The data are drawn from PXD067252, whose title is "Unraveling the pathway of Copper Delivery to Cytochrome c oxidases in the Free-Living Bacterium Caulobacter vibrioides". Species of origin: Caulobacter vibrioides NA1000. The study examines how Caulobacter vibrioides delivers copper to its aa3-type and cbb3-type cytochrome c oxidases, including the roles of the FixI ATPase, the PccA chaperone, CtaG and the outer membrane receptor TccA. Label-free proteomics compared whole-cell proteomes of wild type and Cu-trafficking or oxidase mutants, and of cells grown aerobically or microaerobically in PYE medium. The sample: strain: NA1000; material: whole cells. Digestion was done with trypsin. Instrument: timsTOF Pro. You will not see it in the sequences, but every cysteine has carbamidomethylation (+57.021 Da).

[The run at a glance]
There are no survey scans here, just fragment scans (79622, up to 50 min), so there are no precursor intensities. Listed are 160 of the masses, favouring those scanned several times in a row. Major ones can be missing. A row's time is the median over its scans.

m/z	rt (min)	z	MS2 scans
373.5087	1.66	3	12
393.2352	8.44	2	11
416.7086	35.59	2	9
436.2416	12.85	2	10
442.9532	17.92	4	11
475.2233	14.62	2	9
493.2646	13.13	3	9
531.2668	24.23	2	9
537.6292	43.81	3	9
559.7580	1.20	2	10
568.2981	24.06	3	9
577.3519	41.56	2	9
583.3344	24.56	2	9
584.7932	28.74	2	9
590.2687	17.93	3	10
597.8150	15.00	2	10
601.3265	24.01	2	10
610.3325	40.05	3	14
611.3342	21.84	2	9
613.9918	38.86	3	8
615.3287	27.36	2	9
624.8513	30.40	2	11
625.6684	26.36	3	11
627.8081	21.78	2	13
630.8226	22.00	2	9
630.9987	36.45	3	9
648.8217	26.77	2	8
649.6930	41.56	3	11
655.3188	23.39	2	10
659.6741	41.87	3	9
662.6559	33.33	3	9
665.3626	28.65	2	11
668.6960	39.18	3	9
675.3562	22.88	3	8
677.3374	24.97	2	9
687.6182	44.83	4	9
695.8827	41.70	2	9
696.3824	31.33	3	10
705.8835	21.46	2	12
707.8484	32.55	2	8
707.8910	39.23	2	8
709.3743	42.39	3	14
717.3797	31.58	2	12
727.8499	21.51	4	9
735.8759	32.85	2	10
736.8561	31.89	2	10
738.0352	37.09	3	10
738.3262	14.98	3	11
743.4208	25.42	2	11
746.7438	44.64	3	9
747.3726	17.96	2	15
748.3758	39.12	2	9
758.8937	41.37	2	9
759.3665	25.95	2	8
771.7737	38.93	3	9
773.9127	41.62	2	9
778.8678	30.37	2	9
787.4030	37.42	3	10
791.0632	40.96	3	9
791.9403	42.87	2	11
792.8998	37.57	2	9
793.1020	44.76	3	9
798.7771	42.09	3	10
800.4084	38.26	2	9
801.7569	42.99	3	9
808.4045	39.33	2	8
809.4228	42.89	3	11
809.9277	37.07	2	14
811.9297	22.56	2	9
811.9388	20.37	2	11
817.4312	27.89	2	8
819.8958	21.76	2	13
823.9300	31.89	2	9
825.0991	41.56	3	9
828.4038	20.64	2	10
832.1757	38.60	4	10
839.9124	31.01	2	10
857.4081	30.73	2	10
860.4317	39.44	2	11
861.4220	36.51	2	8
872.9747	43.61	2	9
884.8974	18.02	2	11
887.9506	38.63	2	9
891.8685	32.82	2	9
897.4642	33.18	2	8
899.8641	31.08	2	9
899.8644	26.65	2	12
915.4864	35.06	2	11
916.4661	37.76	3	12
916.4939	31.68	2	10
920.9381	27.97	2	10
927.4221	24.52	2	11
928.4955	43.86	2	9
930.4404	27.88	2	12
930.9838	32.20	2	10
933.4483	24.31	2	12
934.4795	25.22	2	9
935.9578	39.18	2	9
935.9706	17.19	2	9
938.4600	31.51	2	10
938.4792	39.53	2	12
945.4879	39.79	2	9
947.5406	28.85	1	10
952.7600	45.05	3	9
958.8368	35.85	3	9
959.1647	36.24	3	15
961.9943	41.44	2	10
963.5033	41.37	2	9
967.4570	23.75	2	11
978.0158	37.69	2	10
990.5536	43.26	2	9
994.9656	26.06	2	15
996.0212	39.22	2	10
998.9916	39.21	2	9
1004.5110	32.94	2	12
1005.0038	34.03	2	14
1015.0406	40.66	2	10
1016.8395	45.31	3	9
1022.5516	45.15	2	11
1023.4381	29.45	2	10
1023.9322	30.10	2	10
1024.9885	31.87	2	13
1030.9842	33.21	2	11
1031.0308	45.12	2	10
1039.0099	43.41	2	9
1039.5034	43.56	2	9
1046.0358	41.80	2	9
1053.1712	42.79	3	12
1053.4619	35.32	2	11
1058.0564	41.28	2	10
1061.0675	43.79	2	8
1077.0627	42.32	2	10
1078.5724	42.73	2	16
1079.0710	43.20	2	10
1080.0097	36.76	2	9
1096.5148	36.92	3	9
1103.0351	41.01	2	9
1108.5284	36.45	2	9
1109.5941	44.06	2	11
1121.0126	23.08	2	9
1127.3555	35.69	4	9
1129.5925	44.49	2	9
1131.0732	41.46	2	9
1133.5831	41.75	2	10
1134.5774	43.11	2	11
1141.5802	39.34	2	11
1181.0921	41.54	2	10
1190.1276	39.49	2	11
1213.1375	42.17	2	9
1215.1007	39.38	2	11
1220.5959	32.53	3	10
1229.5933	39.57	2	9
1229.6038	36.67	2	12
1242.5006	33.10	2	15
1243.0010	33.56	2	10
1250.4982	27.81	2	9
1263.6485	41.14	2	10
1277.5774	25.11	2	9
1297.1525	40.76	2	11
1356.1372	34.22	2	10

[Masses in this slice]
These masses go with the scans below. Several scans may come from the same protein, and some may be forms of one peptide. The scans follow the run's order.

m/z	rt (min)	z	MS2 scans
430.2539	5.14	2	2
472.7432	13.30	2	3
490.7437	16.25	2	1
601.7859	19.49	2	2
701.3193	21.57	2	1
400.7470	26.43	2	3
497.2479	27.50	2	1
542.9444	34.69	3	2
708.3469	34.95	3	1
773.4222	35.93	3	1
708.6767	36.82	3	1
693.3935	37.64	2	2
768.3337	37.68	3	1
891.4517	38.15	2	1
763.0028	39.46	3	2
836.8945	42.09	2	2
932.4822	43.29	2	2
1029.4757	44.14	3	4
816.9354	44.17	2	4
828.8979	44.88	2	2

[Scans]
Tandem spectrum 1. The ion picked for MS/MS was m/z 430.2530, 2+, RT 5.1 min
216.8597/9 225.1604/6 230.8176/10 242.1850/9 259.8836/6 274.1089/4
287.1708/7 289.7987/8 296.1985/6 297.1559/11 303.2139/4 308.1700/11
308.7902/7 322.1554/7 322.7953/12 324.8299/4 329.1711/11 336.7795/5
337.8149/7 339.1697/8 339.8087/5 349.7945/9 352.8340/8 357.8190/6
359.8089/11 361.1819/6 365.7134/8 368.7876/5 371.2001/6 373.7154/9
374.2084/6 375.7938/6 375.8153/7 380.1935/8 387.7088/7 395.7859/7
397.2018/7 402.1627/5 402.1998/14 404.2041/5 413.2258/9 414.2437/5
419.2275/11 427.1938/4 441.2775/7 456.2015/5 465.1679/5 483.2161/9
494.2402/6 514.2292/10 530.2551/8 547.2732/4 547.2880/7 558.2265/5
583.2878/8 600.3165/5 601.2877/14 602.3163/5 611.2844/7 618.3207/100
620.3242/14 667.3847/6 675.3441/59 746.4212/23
Best candidate: LKAQNTGK
Match confidence: highly likely, 95%
Explained peaks: b(2)-NH3 at 225.1604 | b(2) at 242.1850 | y(3)-H2O at 287.1708 | b(3)-NH3 at 296.1985 | y(7)²⁺ at 373.7154 | y(4)-NH3 at 402.1998 | y(4) at 419.2275 | b(4) at 441.2775 | y(5)-NH3 at 530.2551 | y(5) at 547.2880 | y(6)-H2O at 600.3165 | y(6)-NH3 at 601.2877 | y(6) at 618.3207 | y(7) at 746.4212

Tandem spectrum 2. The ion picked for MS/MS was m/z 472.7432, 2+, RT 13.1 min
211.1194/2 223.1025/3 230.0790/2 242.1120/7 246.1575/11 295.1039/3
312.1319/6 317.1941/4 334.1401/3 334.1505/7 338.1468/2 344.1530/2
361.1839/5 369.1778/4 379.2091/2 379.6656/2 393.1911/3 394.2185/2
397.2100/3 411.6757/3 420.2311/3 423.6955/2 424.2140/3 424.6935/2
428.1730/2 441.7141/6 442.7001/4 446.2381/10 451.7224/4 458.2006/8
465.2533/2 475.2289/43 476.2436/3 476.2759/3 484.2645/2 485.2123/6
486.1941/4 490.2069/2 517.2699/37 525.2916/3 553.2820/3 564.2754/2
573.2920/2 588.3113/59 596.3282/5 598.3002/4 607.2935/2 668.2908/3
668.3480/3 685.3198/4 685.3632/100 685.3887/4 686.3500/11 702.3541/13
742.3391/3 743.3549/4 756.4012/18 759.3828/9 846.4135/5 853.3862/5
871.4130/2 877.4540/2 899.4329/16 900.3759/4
Best candidate: STAPAAEAAR
Match confidence: almost certain, 99%
Explained peaks: b(3)-H2O at 242.1120 | y(2) at 246.1575 | y(3) at 317.1941 | internal PAAE at 369.1778 | y(4) at 446.2381 | y(5) at 517.2699 | y(6) at 588.3113 | y(7) at 685.3632 | y(8) at 756.4012

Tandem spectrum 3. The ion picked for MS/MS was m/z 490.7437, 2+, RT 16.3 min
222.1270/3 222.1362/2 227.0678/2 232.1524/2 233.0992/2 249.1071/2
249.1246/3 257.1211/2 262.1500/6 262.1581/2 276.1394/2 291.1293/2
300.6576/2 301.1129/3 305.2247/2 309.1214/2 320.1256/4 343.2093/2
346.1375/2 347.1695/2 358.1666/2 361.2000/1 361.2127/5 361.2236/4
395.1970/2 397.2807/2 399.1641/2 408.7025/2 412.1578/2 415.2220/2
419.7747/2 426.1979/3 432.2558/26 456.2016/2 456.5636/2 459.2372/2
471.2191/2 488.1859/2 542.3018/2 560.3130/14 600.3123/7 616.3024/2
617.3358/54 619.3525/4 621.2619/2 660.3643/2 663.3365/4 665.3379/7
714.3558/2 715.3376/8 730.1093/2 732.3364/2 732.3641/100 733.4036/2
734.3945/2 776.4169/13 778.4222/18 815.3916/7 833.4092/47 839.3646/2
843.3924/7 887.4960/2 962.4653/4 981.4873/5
Best candidate: FTDGQAVSR
Match confidence: almost certain, 99%
Explained peaks: b(2) at 249.1246 | y(2) at 262.1500 | y(6)-NH3²⁺ at 300.6576 | internal DGQ at 301.1129 | y(3)-H2O at 343.2093 | b(3)-H2O at 346.1375 | y(7)-NH3²⁺ at 358.1666 | y(3) at 361.2236 | y(4) at 432.2558 | y(5)-H2O at 542.3018 | y(5) at 560.3130 | y(6)-NH3 at 600.3123 | y(6) at 617.3358 | y(7)-H2O at 714.3558 | y(7)-NH3 at 715.3376 | y(7) at 732.3641 | y(8)-H2O at 815.3916 | y(8) at 833.4092

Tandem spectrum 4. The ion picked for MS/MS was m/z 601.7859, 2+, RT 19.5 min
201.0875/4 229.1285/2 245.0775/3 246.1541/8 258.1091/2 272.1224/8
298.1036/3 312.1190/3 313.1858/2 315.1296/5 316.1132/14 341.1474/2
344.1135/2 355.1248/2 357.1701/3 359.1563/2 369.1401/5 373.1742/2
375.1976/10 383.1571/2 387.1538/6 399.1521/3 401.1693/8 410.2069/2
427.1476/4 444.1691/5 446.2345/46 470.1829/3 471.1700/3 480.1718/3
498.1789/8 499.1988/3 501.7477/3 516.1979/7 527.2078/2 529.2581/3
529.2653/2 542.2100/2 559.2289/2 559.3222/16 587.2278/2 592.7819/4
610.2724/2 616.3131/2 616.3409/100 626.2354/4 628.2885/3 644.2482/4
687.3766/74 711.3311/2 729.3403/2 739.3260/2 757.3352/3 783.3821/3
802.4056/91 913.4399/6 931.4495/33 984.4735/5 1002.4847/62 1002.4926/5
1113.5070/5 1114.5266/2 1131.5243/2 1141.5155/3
Best candidate: AEAEDAGIAEAR
Match confidence: almost certain, 99%
Explained peaks: b(2) at 201.0875 | y(2)-NH3 at 229.1285 | internal ED at 245.0775 | y(2) at 246.1541 | b(3) at 272.1224 | internal AED-H2O at 298.1036 | internal AGIA at 313.1858 | internal AED at 316.1132 | a(4) at 373.1742 | y(3) at 375.1976 | b(4)-H2O at 383.1571 | internal AEDA at 387.1538 | b(4) at 401.1693 | y(4) at 446.2345 | b(5)-H2O at 498.1789 | y(10)²⁺ at 501.7477 | b(5) at 516.1979 | y(5) at 559.3222 | b(6) at 587.2278 | precursor-H2O²⁺ at 592.7819 | y(6) at 616.3409 | b(7)-H2O at 626.2354 | b(7) at 644.2482 | y(7) at 687.3766 | a(8) at 729.3403 | b(8)-H2O at 739.3260 | b(8) at 757.3352 | y(8) at 802.4056 | y(9)-H2O at 913.4399 | y(9) at 931.4495 | y(10)-H2O at 984.4735 | y(10) at 1002.4847 | y(11)-H2O at 1113.5070 | y(11) at 1131.5243

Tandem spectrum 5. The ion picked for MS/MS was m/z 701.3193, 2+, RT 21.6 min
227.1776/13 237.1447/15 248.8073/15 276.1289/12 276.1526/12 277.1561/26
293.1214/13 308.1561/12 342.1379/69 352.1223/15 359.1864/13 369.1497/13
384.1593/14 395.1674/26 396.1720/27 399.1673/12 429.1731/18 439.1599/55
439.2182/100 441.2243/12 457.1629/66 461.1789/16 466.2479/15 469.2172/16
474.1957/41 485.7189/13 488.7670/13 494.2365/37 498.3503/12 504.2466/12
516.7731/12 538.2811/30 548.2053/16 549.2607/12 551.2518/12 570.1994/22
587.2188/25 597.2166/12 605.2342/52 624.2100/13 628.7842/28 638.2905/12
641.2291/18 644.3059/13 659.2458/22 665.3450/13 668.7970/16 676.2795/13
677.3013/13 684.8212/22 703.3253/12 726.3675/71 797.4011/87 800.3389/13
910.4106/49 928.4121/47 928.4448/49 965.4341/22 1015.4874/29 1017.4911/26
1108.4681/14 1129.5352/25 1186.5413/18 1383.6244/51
Best candidate: GASGNSMASTVYEK
Match confidence: almost certain, 99%
Explained peaks: y(2) at 276.1526 | b(5)-H2O at 369.1497 | y(3) at 439.2182 | b(6)-NH3 at 457.1629 | b(6) at 474.1957 | y(4) at 538.2811 | b(7)-H2O at 587.2188 | b(7) at 605.2342 | y(12)-NH3²⁺ at 628.7842 | b(8)-NH3 at 659.2458 | b(8) at 676.2795 | y(6) at 726.3675 | y(7) at 797.4011 | y(8) at 928.4448 | y(9) at 1015.4874 | b(12)-H2O at 1108.4681 | y(10) at 1129.5352 | y(11) at 1186.5413

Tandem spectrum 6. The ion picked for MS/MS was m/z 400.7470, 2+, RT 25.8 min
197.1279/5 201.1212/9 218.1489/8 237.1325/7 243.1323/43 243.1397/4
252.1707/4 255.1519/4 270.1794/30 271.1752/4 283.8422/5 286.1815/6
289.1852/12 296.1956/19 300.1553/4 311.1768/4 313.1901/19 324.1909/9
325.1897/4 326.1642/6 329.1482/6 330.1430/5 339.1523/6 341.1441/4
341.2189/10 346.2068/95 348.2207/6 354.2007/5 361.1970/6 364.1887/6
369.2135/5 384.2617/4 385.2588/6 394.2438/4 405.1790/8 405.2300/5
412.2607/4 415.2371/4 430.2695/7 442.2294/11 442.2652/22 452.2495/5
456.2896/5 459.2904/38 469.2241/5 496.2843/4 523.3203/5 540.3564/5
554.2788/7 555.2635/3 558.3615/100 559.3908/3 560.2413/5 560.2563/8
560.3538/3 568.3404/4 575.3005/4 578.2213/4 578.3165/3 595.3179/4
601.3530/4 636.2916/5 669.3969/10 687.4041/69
Best candidate: IEVLGAAK
Match confidence: almost certain, 99%
Explained peaks: y(2)-NH3 at 201.1212 | y(2) at 218.1489 | b(2) at 243.1323 | internal VLG at 270.1794 | y(3)-H2O at 271.1752 | y(3) at 289.1852 | b(3)-H2O at 324.1909 | internal VLGA at 341.2189 | y(4) at 346.2068 | y(5)-NH3 at 442.2652 | y(5) at 459.2904 | y(6) at 558.3615 | y(7)-H2O at 669.3969 | y(7) at 687.4041

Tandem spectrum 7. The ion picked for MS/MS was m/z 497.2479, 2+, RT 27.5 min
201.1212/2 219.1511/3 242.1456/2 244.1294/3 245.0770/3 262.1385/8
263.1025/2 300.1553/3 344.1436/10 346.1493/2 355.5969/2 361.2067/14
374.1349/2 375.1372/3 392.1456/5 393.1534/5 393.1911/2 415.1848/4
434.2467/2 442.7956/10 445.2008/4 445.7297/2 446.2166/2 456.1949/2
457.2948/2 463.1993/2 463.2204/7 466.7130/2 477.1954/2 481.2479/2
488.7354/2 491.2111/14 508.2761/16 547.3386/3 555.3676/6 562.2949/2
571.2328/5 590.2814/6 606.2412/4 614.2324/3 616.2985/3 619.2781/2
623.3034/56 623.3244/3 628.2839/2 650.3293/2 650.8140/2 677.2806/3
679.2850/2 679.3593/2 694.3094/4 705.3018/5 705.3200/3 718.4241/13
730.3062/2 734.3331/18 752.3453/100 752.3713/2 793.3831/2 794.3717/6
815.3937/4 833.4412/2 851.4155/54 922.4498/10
Best candidate: AAVEDFVDK
Match confidence: almost certain, 99%
Explained peaks: b(3) at 242.1456 | y(2)-H2O at 244.1294 | internal ED at 245.0770 | y(2) at 262.1385 | internal DF at 263.1025 | internal AVE at 300.1553 | internal VED at 344.1436 | y(3) at 361.2067 | internal EDF-H2O at 374.1349 | internal EDF at 392.1456 | internal AVED at 415.1848 | internal DFVD at 477.1954 | precursor-NH3²⁺ at 488.7354 | internal VEDF at 491.2111 | y(4) at 508.2761 | y(5) at 623.3034 | y(6)-H2O at 734.3331 | y(6) at 752.3453 | y(7) at 851.4155 | y(8) at 922.4498

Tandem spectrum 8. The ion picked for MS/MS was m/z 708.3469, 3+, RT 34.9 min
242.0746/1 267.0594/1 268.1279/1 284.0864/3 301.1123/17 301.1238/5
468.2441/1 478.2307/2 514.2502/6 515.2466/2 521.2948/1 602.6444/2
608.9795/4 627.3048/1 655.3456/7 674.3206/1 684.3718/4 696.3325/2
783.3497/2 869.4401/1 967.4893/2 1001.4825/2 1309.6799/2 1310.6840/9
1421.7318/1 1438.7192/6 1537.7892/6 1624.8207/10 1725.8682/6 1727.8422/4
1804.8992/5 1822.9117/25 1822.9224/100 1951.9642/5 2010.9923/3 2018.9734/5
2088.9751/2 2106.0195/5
Best candidate: NGEPTSVEPGDKEVSGFVFK
Match confidence: highly likely, 90%
Explained peaks: b(3)-NH3 at 284.0864 | b(3) at 301.1123 | internal PTSVE at 514.2502 | y(12)²⁺ at 655.3456 | y(6) at 684.3718 | b(16)-H2O²⁺ at 783.3497 | y(18)-H2O²⁺ at 967.4893 | y(12) at 1309.6799 | y(13) at 1438.7192 | y(14) at 1537.7892 | y(15) at 1624.8207 | y(16) at 1725.8682 | y(17)-H2O at 1804.8992 | y(17) at 1822.9224 | y(18) at 1951.9642

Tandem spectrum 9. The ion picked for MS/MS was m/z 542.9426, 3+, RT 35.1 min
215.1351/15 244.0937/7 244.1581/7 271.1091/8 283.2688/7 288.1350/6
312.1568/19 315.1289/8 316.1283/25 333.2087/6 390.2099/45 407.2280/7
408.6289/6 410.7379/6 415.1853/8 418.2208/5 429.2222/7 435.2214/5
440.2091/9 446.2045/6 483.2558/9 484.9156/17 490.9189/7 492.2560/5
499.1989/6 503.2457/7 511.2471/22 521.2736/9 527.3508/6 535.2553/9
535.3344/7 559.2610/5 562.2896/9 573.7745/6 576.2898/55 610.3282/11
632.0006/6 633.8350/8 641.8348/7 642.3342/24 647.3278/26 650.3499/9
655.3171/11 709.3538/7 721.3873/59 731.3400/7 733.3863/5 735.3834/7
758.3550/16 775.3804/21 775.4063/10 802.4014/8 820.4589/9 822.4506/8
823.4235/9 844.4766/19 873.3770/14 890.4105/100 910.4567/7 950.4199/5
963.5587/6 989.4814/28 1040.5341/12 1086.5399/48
Best candidate: SAWEIGYVADKYPK
Match confidence: almost certain, 99%
Explained peaks: y(3)-NH3 at 390.2099 | y(3) at 407.2280 | y(7)²⁺ at 410.7379 | y(8)-H2O²⁺ at 483.2558 | y(8)²⁺ at 492.2560 | y(4) at 535.3344 | y(11)²⁺ at 641.8348 | y(5) at 650.3499 | y(6) at 721.3873 | y(7) at 820.4589 | y(9) at 1040.5341

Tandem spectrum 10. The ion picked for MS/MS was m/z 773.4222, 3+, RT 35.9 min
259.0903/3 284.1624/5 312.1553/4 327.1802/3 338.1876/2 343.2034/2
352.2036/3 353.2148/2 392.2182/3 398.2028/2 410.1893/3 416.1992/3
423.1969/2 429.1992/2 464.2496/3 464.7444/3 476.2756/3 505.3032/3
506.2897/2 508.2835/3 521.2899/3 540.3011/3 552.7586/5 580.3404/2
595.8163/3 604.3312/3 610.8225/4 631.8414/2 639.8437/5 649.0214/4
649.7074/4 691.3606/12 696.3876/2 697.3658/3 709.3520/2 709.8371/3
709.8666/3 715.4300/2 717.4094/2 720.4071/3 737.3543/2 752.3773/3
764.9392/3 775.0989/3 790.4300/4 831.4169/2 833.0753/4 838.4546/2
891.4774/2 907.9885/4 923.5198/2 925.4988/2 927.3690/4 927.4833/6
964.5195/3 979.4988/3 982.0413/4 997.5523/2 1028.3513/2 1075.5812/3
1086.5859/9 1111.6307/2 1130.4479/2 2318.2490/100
Best candidate: LGGEPSRPAITQALHVADLSTGK
Match confidence: highly likely, 90%
Explained peaks: y(4) at 392.2182 | y(9)²⁺ at 464.2496 | y(5) at 505.3032 | b(11)²⁺ at 540.3011 | b(12)-NH3²⁺ at 595.8163 | b(12)²⁺ at 604.3312 | b(13)²⁺ at 639.8437 | y(7) at 691.3606 | b(14)²⁺ at 696.3876 | b(7) at 697.3658 | y(8) at 790.4300 | y(9) at 927.4833 | b(22)²⁺ at 1086.5859 | y(11) at 1111.6307 | precursor at 2318.2490

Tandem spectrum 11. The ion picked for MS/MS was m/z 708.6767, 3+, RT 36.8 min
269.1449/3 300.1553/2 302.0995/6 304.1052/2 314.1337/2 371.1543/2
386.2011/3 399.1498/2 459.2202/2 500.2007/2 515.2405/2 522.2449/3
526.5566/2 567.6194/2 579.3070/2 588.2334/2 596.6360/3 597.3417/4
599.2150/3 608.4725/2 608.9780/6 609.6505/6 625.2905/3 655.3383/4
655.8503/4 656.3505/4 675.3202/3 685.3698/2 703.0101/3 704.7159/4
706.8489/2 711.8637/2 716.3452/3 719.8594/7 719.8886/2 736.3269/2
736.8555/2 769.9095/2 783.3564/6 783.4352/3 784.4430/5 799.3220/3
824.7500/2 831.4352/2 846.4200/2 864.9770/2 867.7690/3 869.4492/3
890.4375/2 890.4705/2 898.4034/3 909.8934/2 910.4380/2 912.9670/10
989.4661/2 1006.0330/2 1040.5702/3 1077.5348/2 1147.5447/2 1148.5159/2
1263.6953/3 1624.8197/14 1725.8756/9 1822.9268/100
Relative to scan 8, the neutral mass is about 0.99 Da heavier. The peaks in common include that scan's y(12)²⁺, y(15), y(16) and y(17). Moved by the same mass: that scan's b(3) to 302.0995.
Best candidate: N[Deamidated]GEPTSVEPGDKEVSGFVFK
Match confidence: highly likely, 85%
Explained peaks: b(3) at 302.0995 | a(4) at 371.1543 | b(4) at 399.1498 | b(5) at 500.2007 | y(5) at 597.3417 | y(12)²⁺ at 655.3383 | precursor-NH3³⁺ at 703.0101 | y(13)²⁺ at 719.8594 | y(7) at 783.4352 | b(19)²⁺ at 989.4661 | y(9) at 1040.5702 | y(15) at 1624.8197 | y(16) at 1725.8756 | y(17) at 1822.9268

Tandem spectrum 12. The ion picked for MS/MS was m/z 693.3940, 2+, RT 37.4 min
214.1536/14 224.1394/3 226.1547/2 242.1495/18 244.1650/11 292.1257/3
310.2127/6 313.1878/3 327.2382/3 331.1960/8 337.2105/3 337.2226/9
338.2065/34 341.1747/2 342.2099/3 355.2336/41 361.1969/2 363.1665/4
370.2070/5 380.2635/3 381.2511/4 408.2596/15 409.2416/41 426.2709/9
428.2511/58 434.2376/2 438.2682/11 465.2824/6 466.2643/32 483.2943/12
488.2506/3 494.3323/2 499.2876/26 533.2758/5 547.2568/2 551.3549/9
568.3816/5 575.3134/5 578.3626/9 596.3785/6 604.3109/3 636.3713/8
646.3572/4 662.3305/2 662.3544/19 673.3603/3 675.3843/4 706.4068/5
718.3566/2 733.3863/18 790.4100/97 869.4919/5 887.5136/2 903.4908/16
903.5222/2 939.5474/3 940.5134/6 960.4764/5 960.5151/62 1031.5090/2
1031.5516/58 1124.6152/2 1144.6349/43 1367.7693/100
Best candidate: QLLAGIGAYAPSPK
Match confidence: almost certain, 99%
Explained peaks: a(2) at 214.1536 | b(2)-H2O at 224.1394 | y(2)-H2O at 226.1547 | b(2) at 242.1495 | y(2) at 244.1650 | y(3)-H2O at 313.1878 | a(3) at 327.2382 | y(3) at 331.1960 | b(3)-H2O at 337.2226 | b(3)-NH3 at 338.2065 | b(3) at 355.2336 | internal GAYA at 363.1665 | b(4)-H2O at 408.2596 | b(4)-NH3 at 409.2416 | b(4) at 426.2709 | y(4) at 428.2511 | b(5)-H2O at 465.2824 | b(5)-NH3 at 466.2643 | b(5) at 483.2943 | y(5) at 499.2876 | a(6) at 568.3816 | b(6)-H2O at 578.3626 | b(6) at 596.3785 | b(7)-NH3 at 636.3713 | y(6) at 662.3544 | y(7) at 733.3863 | y(8) at 790.4100 | b(9)-H2O at 869.4919 | y(9) at 903.4908 | b(10)-H2O at 940.5134 | y(10) at 960.5151 | y(11) at 1031.5516 | b(12)-H2O at 1124.6152 | y(12) at 1144.6349

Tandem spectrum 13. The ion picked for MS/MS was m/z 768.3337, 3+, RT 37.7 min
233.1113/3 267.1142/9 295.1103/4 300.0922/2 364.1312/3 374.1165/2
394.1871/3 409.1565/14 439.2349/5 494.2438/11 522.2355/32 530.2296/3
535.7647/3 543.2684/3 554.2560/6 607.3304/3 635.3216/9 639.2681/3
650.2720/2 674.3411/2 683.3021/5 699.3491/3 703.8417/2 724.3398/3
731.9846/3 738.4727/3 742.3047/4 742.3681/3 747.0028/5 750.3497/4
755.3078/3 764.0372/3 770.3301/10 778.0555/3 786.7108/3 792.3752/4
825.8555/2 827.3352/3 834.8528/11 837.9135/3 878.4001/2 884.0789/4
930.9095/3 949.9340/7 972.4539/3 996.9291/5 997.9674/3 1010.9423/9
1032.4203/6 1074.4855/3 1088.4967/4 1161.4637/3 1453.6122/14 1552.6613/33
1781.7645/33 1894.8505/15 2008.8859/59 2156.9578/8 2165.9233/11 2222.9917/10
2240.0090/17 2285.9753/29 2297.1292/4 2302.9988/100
Best candidate: M[Oxidation]FNLLDTPGHEDFSEDTYR
Match confidence: almost certain, 99%
Explained peaks: a(2) at 267.1142 | b(2) at 295.1103 | b(3) at 409.1565 | y(3) at 439.2349 | a(4) at 494.2438 | b(4) at 522.2355 | y(4) at 554.2560 | a(5) at 607.3304 | b(5) at 635.3216 | y(5) at 683.3021 | precursor-CH4SO³⁺ at 747.0028 | b(6) at 750.3497 | y(6) at 770.3301 | y(14)²⁺ at 834.8528 | y(8) at 1032.4203 | y(9) at 1161.4637 | y(15) at 1781.7645 | y(16) at 1894.8505 | y(17) at 2008.8859 | precursor at 2302.9988

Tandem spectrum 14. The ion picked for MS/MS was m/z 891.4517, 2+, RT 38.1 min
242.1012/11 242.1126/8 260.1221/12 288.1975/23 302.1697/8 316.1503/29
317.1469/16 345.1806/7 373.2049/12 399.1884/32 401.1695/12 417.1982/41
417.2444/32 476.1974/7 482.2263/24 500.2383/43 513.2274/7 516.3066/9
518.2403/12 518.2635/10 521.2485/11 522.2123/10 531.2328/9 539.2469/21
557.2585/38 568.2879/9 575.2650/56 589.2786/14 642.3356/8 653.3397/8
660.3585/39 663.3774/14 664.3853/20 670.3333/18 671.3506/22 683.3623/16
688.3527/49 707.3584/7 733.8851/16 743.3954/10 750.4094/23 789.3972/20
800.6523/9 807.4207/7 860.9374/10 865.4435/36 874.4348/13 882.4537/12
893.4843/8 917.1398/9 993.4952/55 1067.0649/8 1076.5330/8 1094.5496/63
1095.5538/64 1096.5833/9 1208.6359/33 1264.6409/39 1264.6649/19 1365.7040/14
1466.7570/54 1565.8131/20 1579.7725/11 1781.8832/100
Best candidate: TDVTTGITQDSFVEIR
Match confidence: almost certain, 99%
Explained peaks: internal TTG-H2O at 242.1126 | internal TTG at 260.1221 | y(2) at 288.1975 | internal VTT at 302.1697 | b(3) at 316.1503 | internal TTGI at 373.2049 | b(4)-H2O at 399.1884 | b(4) at 417.1982 | y(3) at 417.2444 | b(5)-H2O at 500.2383 | y(4) at 516.3066 | b(5) at 518.2403 | b(6)-H2O at 557.2585 | b(6) at 575.2650 | a(7) at 660.3585 | y(5) at 663.3774 | b(7)-H2O at 670.3333 | y(12)²⁺ at 683.3623 | b(7) at 688.3527 | y(13)²⁺ at 733.8851 | y(6) at 750.4094 | b(8) at 789.3972 | y(7) at 865.4435 | precursor-H2O²⁺ at 882.4537 | y(8) at 993.4952 | y(9)-H2O at 1076.5330 | y(9) at 1094.5496 | y(9) isotope at 1095.5538 | y(11) at 1264.6649 | y(12) at 1365.7040 | y(13) at 1466.7570 | y(14) at 1565.8131 | precursor at 1781.8832

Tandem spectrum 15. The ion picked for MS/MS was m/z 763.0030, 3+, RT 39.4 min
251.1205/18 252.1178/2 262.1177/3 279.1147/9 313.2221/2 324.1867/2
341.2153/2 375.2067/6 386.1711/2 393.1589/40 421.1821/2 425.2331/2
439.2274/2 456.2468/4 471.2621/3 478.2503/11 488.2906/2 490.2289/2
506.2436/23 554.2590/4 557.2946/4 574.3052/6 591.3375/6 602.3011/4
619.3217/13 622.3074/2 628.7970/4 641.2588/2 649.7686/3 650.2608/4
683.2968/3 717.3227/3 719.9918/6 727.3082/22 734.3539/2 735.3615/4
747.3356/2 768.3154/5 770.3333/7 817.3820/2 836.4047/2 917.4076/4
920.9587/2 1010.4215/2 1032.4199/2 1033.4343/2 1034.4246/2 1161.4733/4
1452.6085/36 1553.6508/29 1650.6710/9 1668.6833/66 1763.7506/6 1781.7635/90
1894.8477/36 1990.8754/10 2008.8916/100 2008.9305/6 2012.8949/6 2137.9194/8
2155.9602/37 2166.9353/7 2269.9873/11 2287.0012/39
Against scan 13, the neutral mass is about 15.99 Da lighter. Shared peaks include that scan's y(4), y(5), y(6), y(8), y(9), y(15), y(16) and y(17). Moved by the same mass: scan 13's b(2) to 279.1147, b(3) to 393.1589, b(4) to 506.2436, b(5) to 619.3217, b(6) to 734.3539.
Best candidate: MFNLLDTPGHEDFSEDTYR
Match confidence: almost certain, 99%
Explained peaks: a(2) at 251.1205 | internal FN at 262.1177 | b(2) at 279.1147 | b(3) at 393.1589 | internal PGHE at 421.1821 | y(3) at 439.2274 | internal NLLD at 456.2468 | a(4) at 478.2503 | internal FNLL at 488.2906 | b(4) at 506.2436 | y(4) at 554.2590 | a(5) at 591.3375 | b(5)-NH3 at 602.3011 | b(5) at 619.3217 | y(10)-NH3²⁺ at 641.2588 | y(10)²⁺ at 649.7686 | y(5) at 683.2968 | b(6)-NH3 at 717.3227 | b(6) at 734.3539 | y(13)-H2O²⁺ at 768.3154 | y(6) at 770.3333 | b(7)-H2O at 817.3820 | y(7) at 917.4076 | y(8) at 1032.4199 | y(9) at 1161.4733 | y(12) at 1452.6085 | y(13) at 1553.6508 | y(14)-H2O at 1650.6710 | y(14) at 1668.6833 | y(15)-H2O at 1763.7506 | y(15) at 1781.7635 | y(16) at 1894.8477 | y(17)-H2O at 1990.8754 | y(17) at 2008.8916 | y(18) at 2155.9602 | precursor at 2287.0012

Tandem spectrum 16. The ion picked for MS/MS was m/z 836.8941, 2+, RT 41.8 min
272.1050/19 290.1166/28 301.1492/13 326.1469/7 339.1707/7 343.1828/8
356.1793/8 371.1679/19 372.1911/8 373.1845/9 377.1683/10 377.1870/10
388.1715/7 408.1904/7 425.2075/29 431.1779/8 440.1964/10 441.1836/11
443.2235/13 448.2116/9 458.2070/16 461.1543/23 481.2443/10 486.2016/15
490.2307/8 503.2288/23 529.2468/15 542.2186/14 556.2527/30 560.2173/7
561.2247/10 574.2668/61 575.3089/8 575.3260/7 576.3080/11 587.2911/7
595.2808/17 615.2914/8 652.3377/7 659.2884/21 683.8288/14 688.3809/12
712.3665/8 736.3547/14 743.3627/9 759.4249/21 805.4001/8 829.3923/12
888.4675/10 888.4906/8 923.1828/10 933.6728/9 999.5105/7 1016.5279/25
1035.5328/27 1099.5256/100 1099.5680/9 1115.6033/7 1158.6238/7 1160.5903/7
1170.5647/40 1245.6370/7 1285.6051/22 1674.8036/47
Best candidate: AMSVNAPIM[Oxidation]FFASDR
Match confidence: highly likely, 90%
Explained peaks: b(3)-H2O at 272.1050 | b(3) at 290.1166 | internal SVN at 301.1492 | internal SVNA at 372.1911 | y(4) at 448.2116 | b(5)-NH3 at 486.2016 | b(5) at 503.2288 | b(6)-H2O at 556.2527 | b(6) at 574.2668 | y(5) at 595.2808 | y(12)-NH3²⁺ at 683.8288 | y(9)-CH4SO at 1035.5328 | y(9) at 1099.5256 | y(10) at 1170.5647

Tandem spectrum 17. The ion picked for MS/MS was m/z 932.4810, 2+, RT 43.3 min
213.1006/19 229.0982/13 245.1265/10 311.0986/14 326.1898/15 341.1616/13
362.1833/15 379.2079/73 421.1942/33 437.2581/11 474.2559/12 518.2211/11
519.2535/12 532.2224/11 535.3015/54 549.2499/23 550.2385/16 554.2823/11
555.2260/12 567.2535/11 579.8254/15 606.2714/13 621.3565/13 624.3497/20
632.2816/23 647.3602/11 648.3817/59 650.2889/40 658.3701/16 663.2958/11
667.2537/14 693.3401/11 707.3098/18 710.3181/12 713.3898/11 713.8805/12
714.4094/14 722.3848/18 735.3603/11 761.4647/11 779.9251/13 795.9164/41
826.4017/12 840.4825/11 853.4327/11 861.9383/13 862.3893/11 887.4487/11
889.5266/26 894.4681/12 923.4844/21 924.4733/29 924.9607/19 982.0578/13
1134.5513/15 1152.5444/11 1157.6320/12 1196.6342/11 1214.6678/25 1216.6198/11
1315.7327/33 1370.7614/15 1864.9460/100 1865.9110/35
Best candidate: AAMFQTGPGNGALIGVFGR
Match confidence: almost certain, 99%
Explained peaks: y(3)-NH3 at 362.1833 | y(3) at 379.2079 | b(4) at 421.1942 | b(5)-NH3 at 532.2224 | y(5) at 535.3015 | b(5) at 549.2499 | b(6)-H2O at 632.2816 | y(6) at 648.3817 | b(6) at 650.2889 | y(14)²⁺ at 658.3701 | b(7) at 707.3098 | y(15)-H2O²⁺ at 713.3898 | y(15)-NH3²⁺ at 713.8805 | y(15)²⁺ at 722.3848 | y(7) at 761.4647 | y(16)²⁺ at 795.9164 | y(9) at 889.5266 | precursor-H2O²⁺ at 923.4844 | y(12) at 1157.6320 | y(13) at 1214.6678 | y(14) at 1315.7327

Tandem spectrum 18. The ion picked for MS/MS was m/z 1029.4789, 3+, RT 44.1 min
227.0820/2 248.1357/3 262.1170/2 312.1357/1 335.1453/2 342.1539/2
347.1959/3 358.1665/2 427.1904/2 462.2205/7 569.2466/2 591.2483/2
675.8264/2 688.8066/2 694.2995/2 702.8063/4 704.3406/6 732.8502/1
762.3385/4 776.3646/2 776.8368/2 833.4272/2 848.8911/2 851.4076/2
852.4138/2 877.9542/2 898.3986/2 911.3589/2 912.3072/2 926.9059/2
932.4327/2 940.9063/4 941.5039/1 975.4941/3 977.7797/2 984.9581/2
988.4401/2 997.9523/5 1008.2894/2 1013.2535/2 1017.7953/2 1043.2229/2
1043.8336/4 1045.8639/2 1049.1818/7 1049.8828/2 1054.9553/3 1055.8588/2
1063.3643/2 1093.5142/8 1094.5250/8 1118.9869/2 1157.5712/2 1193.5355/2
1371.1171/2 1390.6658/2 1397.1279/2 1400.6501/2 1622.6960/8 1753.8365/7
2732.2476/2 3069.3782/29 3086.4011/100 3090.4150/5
Best candidate: TGGAADDEGHPEPVAFAGNSINQFLEDAEK
Match confidence: highly likely, 90%
Explained peaks: y(3) at 347.1959 | b(5) at 358.1665 | y(4) at 462.2205 | b(15)²⁺ at 702.8063 | y(6) at 704.3406 | y(13)²⁺ at 732.8502 | y(7) at 851.4076 | y(7) isotope at 852.4138 | b(10) at 911.3589 | b(20)²⁺ at 940.9063 | y(18)²⁺ at 975.4941 | b(21)-H2O²⁺ at 988.4401 | y(9) at 1093.5142 | y(9) isotope at 1094.5250 | y(12)-NH3 at 1390.6658 | b(28)-H2O²⁺ at 1397.1279 | y(26)²⁺ at 1400.6501 | b(17) at 1622.6960 | y(16) at 1753.8365 | precursor at 3086.4011

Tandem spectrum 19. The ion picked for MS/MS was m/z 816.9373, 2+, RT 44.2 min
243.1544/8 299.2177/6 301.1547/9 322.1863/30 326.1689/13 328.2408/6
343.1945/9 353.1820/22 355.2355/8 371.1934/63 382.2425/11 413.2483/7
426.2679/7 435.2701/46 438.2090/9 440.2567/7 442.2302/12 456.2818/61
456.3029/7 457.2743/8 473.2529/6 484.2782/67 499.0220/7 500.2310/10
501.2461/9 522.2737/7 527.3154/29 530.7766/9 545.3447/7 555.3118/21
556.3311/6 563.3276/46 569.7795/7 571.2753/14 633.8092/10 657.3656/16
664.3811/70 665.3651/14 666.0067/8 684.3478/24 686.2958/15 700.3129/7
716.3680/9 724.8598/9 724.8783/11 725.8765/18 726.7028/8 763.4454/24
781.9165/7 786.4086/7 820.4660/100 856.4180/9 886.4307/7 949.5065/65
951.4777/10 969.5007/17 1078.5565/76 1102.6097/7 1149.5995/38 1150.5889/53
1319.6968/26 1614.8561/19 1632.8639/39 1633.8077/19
Best candidate: ALEGLAEEGVTQLFR
Match confidence: almost certain, 99%
Explained peaks: y(2) at 322.1863 | b(4)-H2O at 353.1820 | b(4) at 371.1934 | y(3) at 435.2701 | a(5) at 456.2818 | b(5) at 484.2782 | a(6) at 527.3154 | y(9)-H2O²⁺ at 530.7766 | b(6) at 555.3118 | y(4) at 563.3276 | y(5) at 664.3811 | b(7) at 684.3478 | y(13)-NH3²⁺ at 716.3680 | y(13)²⁺ at 724.8783 | y(6) at 763.4454 | y(7) at 820.4660 | y(8) at 949.5065 | b(10)-H2O at 951.4777 | b(10) at 969.5007 | y(9) at 1078.5565 | y(10) at 1149.5995 | y(12) at 1319.6968 | precursor at 1632.8639

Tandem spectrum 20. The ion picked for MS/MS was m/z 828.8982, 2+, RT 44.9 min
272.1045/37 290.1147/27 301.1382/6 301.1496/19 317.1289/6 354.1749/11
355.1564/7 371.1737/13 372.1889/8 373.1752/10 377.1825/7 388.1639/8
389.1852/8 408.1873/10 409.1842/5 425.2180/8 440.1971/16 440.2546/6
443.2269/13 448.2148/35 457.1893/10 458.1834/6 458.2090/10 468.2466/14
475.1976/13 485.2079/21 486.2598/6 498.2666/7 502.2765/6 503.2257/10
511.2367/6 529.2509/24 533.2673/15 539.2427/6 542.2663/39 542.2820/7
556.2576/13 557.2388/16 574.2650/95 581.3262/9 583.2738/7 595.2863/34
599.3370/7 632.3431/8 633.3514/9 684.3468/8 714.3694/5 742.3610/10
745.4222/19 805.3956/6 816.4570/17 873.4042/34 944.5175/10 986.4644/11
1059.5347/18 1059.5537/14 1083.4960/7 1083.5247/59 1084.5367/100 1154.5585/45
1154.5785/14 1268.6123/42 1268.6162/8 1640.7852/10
Compared with scan 16, this peptide measures about 15.99 Da lighter. Recurring here: that scan's b(3), b(5), b(6), y(4) and y(5). Shifted by that mass: that scan's y(9) to 1083.5247, y(10) to 1154.5585.
Best candidate: AMSVNAPIMFFASDR
Match confidence: almost certain, 99%
Explained peaks: b(3)-H2O at 272.1045 | b(3) at 290.1147 | internal SVN at 301.1496 | b(4)-H2O at 371.1737 | internal SVNA at 372.1889 | y(3) at 377.1825 | b(4) at 389.1852 | y(4) at 448.2148 | b(5) at 503.2257 | y(9)-H2O²⁺ at 533.2673 | y(9)²⁺ at 542.2663 | b(6)-H2O at 556.2576 | b(6)-NH3 at 557.2388 | b(6) at 574.2650 | y(5) at 595.2863 | y(12)²⁺ at 684.3468 | y(6) at 742.3610 | y(7) at 873.4042 | y(8) at 986.4644 | y(9) at 1083.5247 | y(10) at 1154.5585 | y(11) at 1268.6123

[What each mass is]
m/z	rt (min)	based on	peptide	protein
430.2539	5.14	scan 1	LKAQNTGK	prfC
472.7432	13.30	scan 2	STAPAAEAAR	prfC
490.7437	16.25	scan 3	FTDGQAVSR	Periplasmic multidrug efflux lipoprotein (A0A0H3C6X3)
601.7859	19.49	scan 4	AEAEDAGIAEAR	Periplasmic multidrug efflux lipoprotein (A0A0H3C6X3)
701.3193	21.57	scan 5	GASGNSMASTVYEK	Vacuolar membrane protease (A0A0H3CEY6)
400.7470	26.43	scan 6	IEVLGAAK	Periplasmic multidrug efflux lipoprotein (A0A0H3C6X3)
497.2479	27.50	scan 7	AAVEDFVDK	prfC
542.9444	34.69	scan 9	SAWEIGYVADKYPK	prfC
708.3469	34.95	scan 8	NGEPTSVEPGDKEVSGFVFK	prfC
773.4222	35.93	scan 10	LGGEPSRPAITQALHVADLSTGK	Vacuolar membrane protease (A0A0H3CEY6)
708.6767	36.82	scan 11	N[Deamidated]GEPTSVEPGDKEVSGFVFK	prfC
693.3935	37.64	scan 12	QLLAGIGAYAPSPK	prfC
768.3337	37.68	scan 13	M[Oxidation]FNLLDTPGHEDFSEDTYR	prfC
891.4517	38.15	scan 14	TDVTTGITQDSFVEIR	Periplasmic multidrug efflux lipoprotein (A0A0H3C6X3)
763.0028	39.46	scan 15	MFNLLDTPGHEDFSEDTYR	prfC
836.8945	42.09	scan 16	AMSVNAPIM[Oxidation]FFASDR	prfC
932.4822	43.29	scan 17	AAMFQTGPGNGALIGVFGR	Vacuolar membrane protease (A0A0H3CEY6)
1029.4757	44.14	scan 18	TGGAADDEGHPEPVAFAGNSINQFLEDAEK	prfC
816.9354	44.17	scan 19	ALEGLAEEGVTQLFR	prfC
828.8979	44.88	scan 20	AMSVNAPIMFFASDR	prfC

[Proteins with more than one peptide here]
- Scans 1, 2, 7, 8, 9, 11, 12, 13, 15, 16, 18, 19 and 20: 10 peptides of Peptide chain release factor 3 (prfC, A0A0H3C769). These scans cover residues 2-11, 82-100, 196-225, 268-281, 288-307, 336-358, 420-434, 484-492 and 511-524 of its 534 residues.
- Scans 3, 4, 6 and 14: 4 peptides of Periplasmic multidrug efflux lipoprotein (CCNA_01261, A0A0H3C6X3). These scans cover residues 58-65, 85-93, 102-113 and 312-327 of its 371 residues.
- Scans 5, 10 and 17: 3 peptides of Vacuolar membrane protease (CCNA_03445, A0A0H3CEY6). These scans cover residues 206-224, 228-241 and 609-631 of its 805 residues.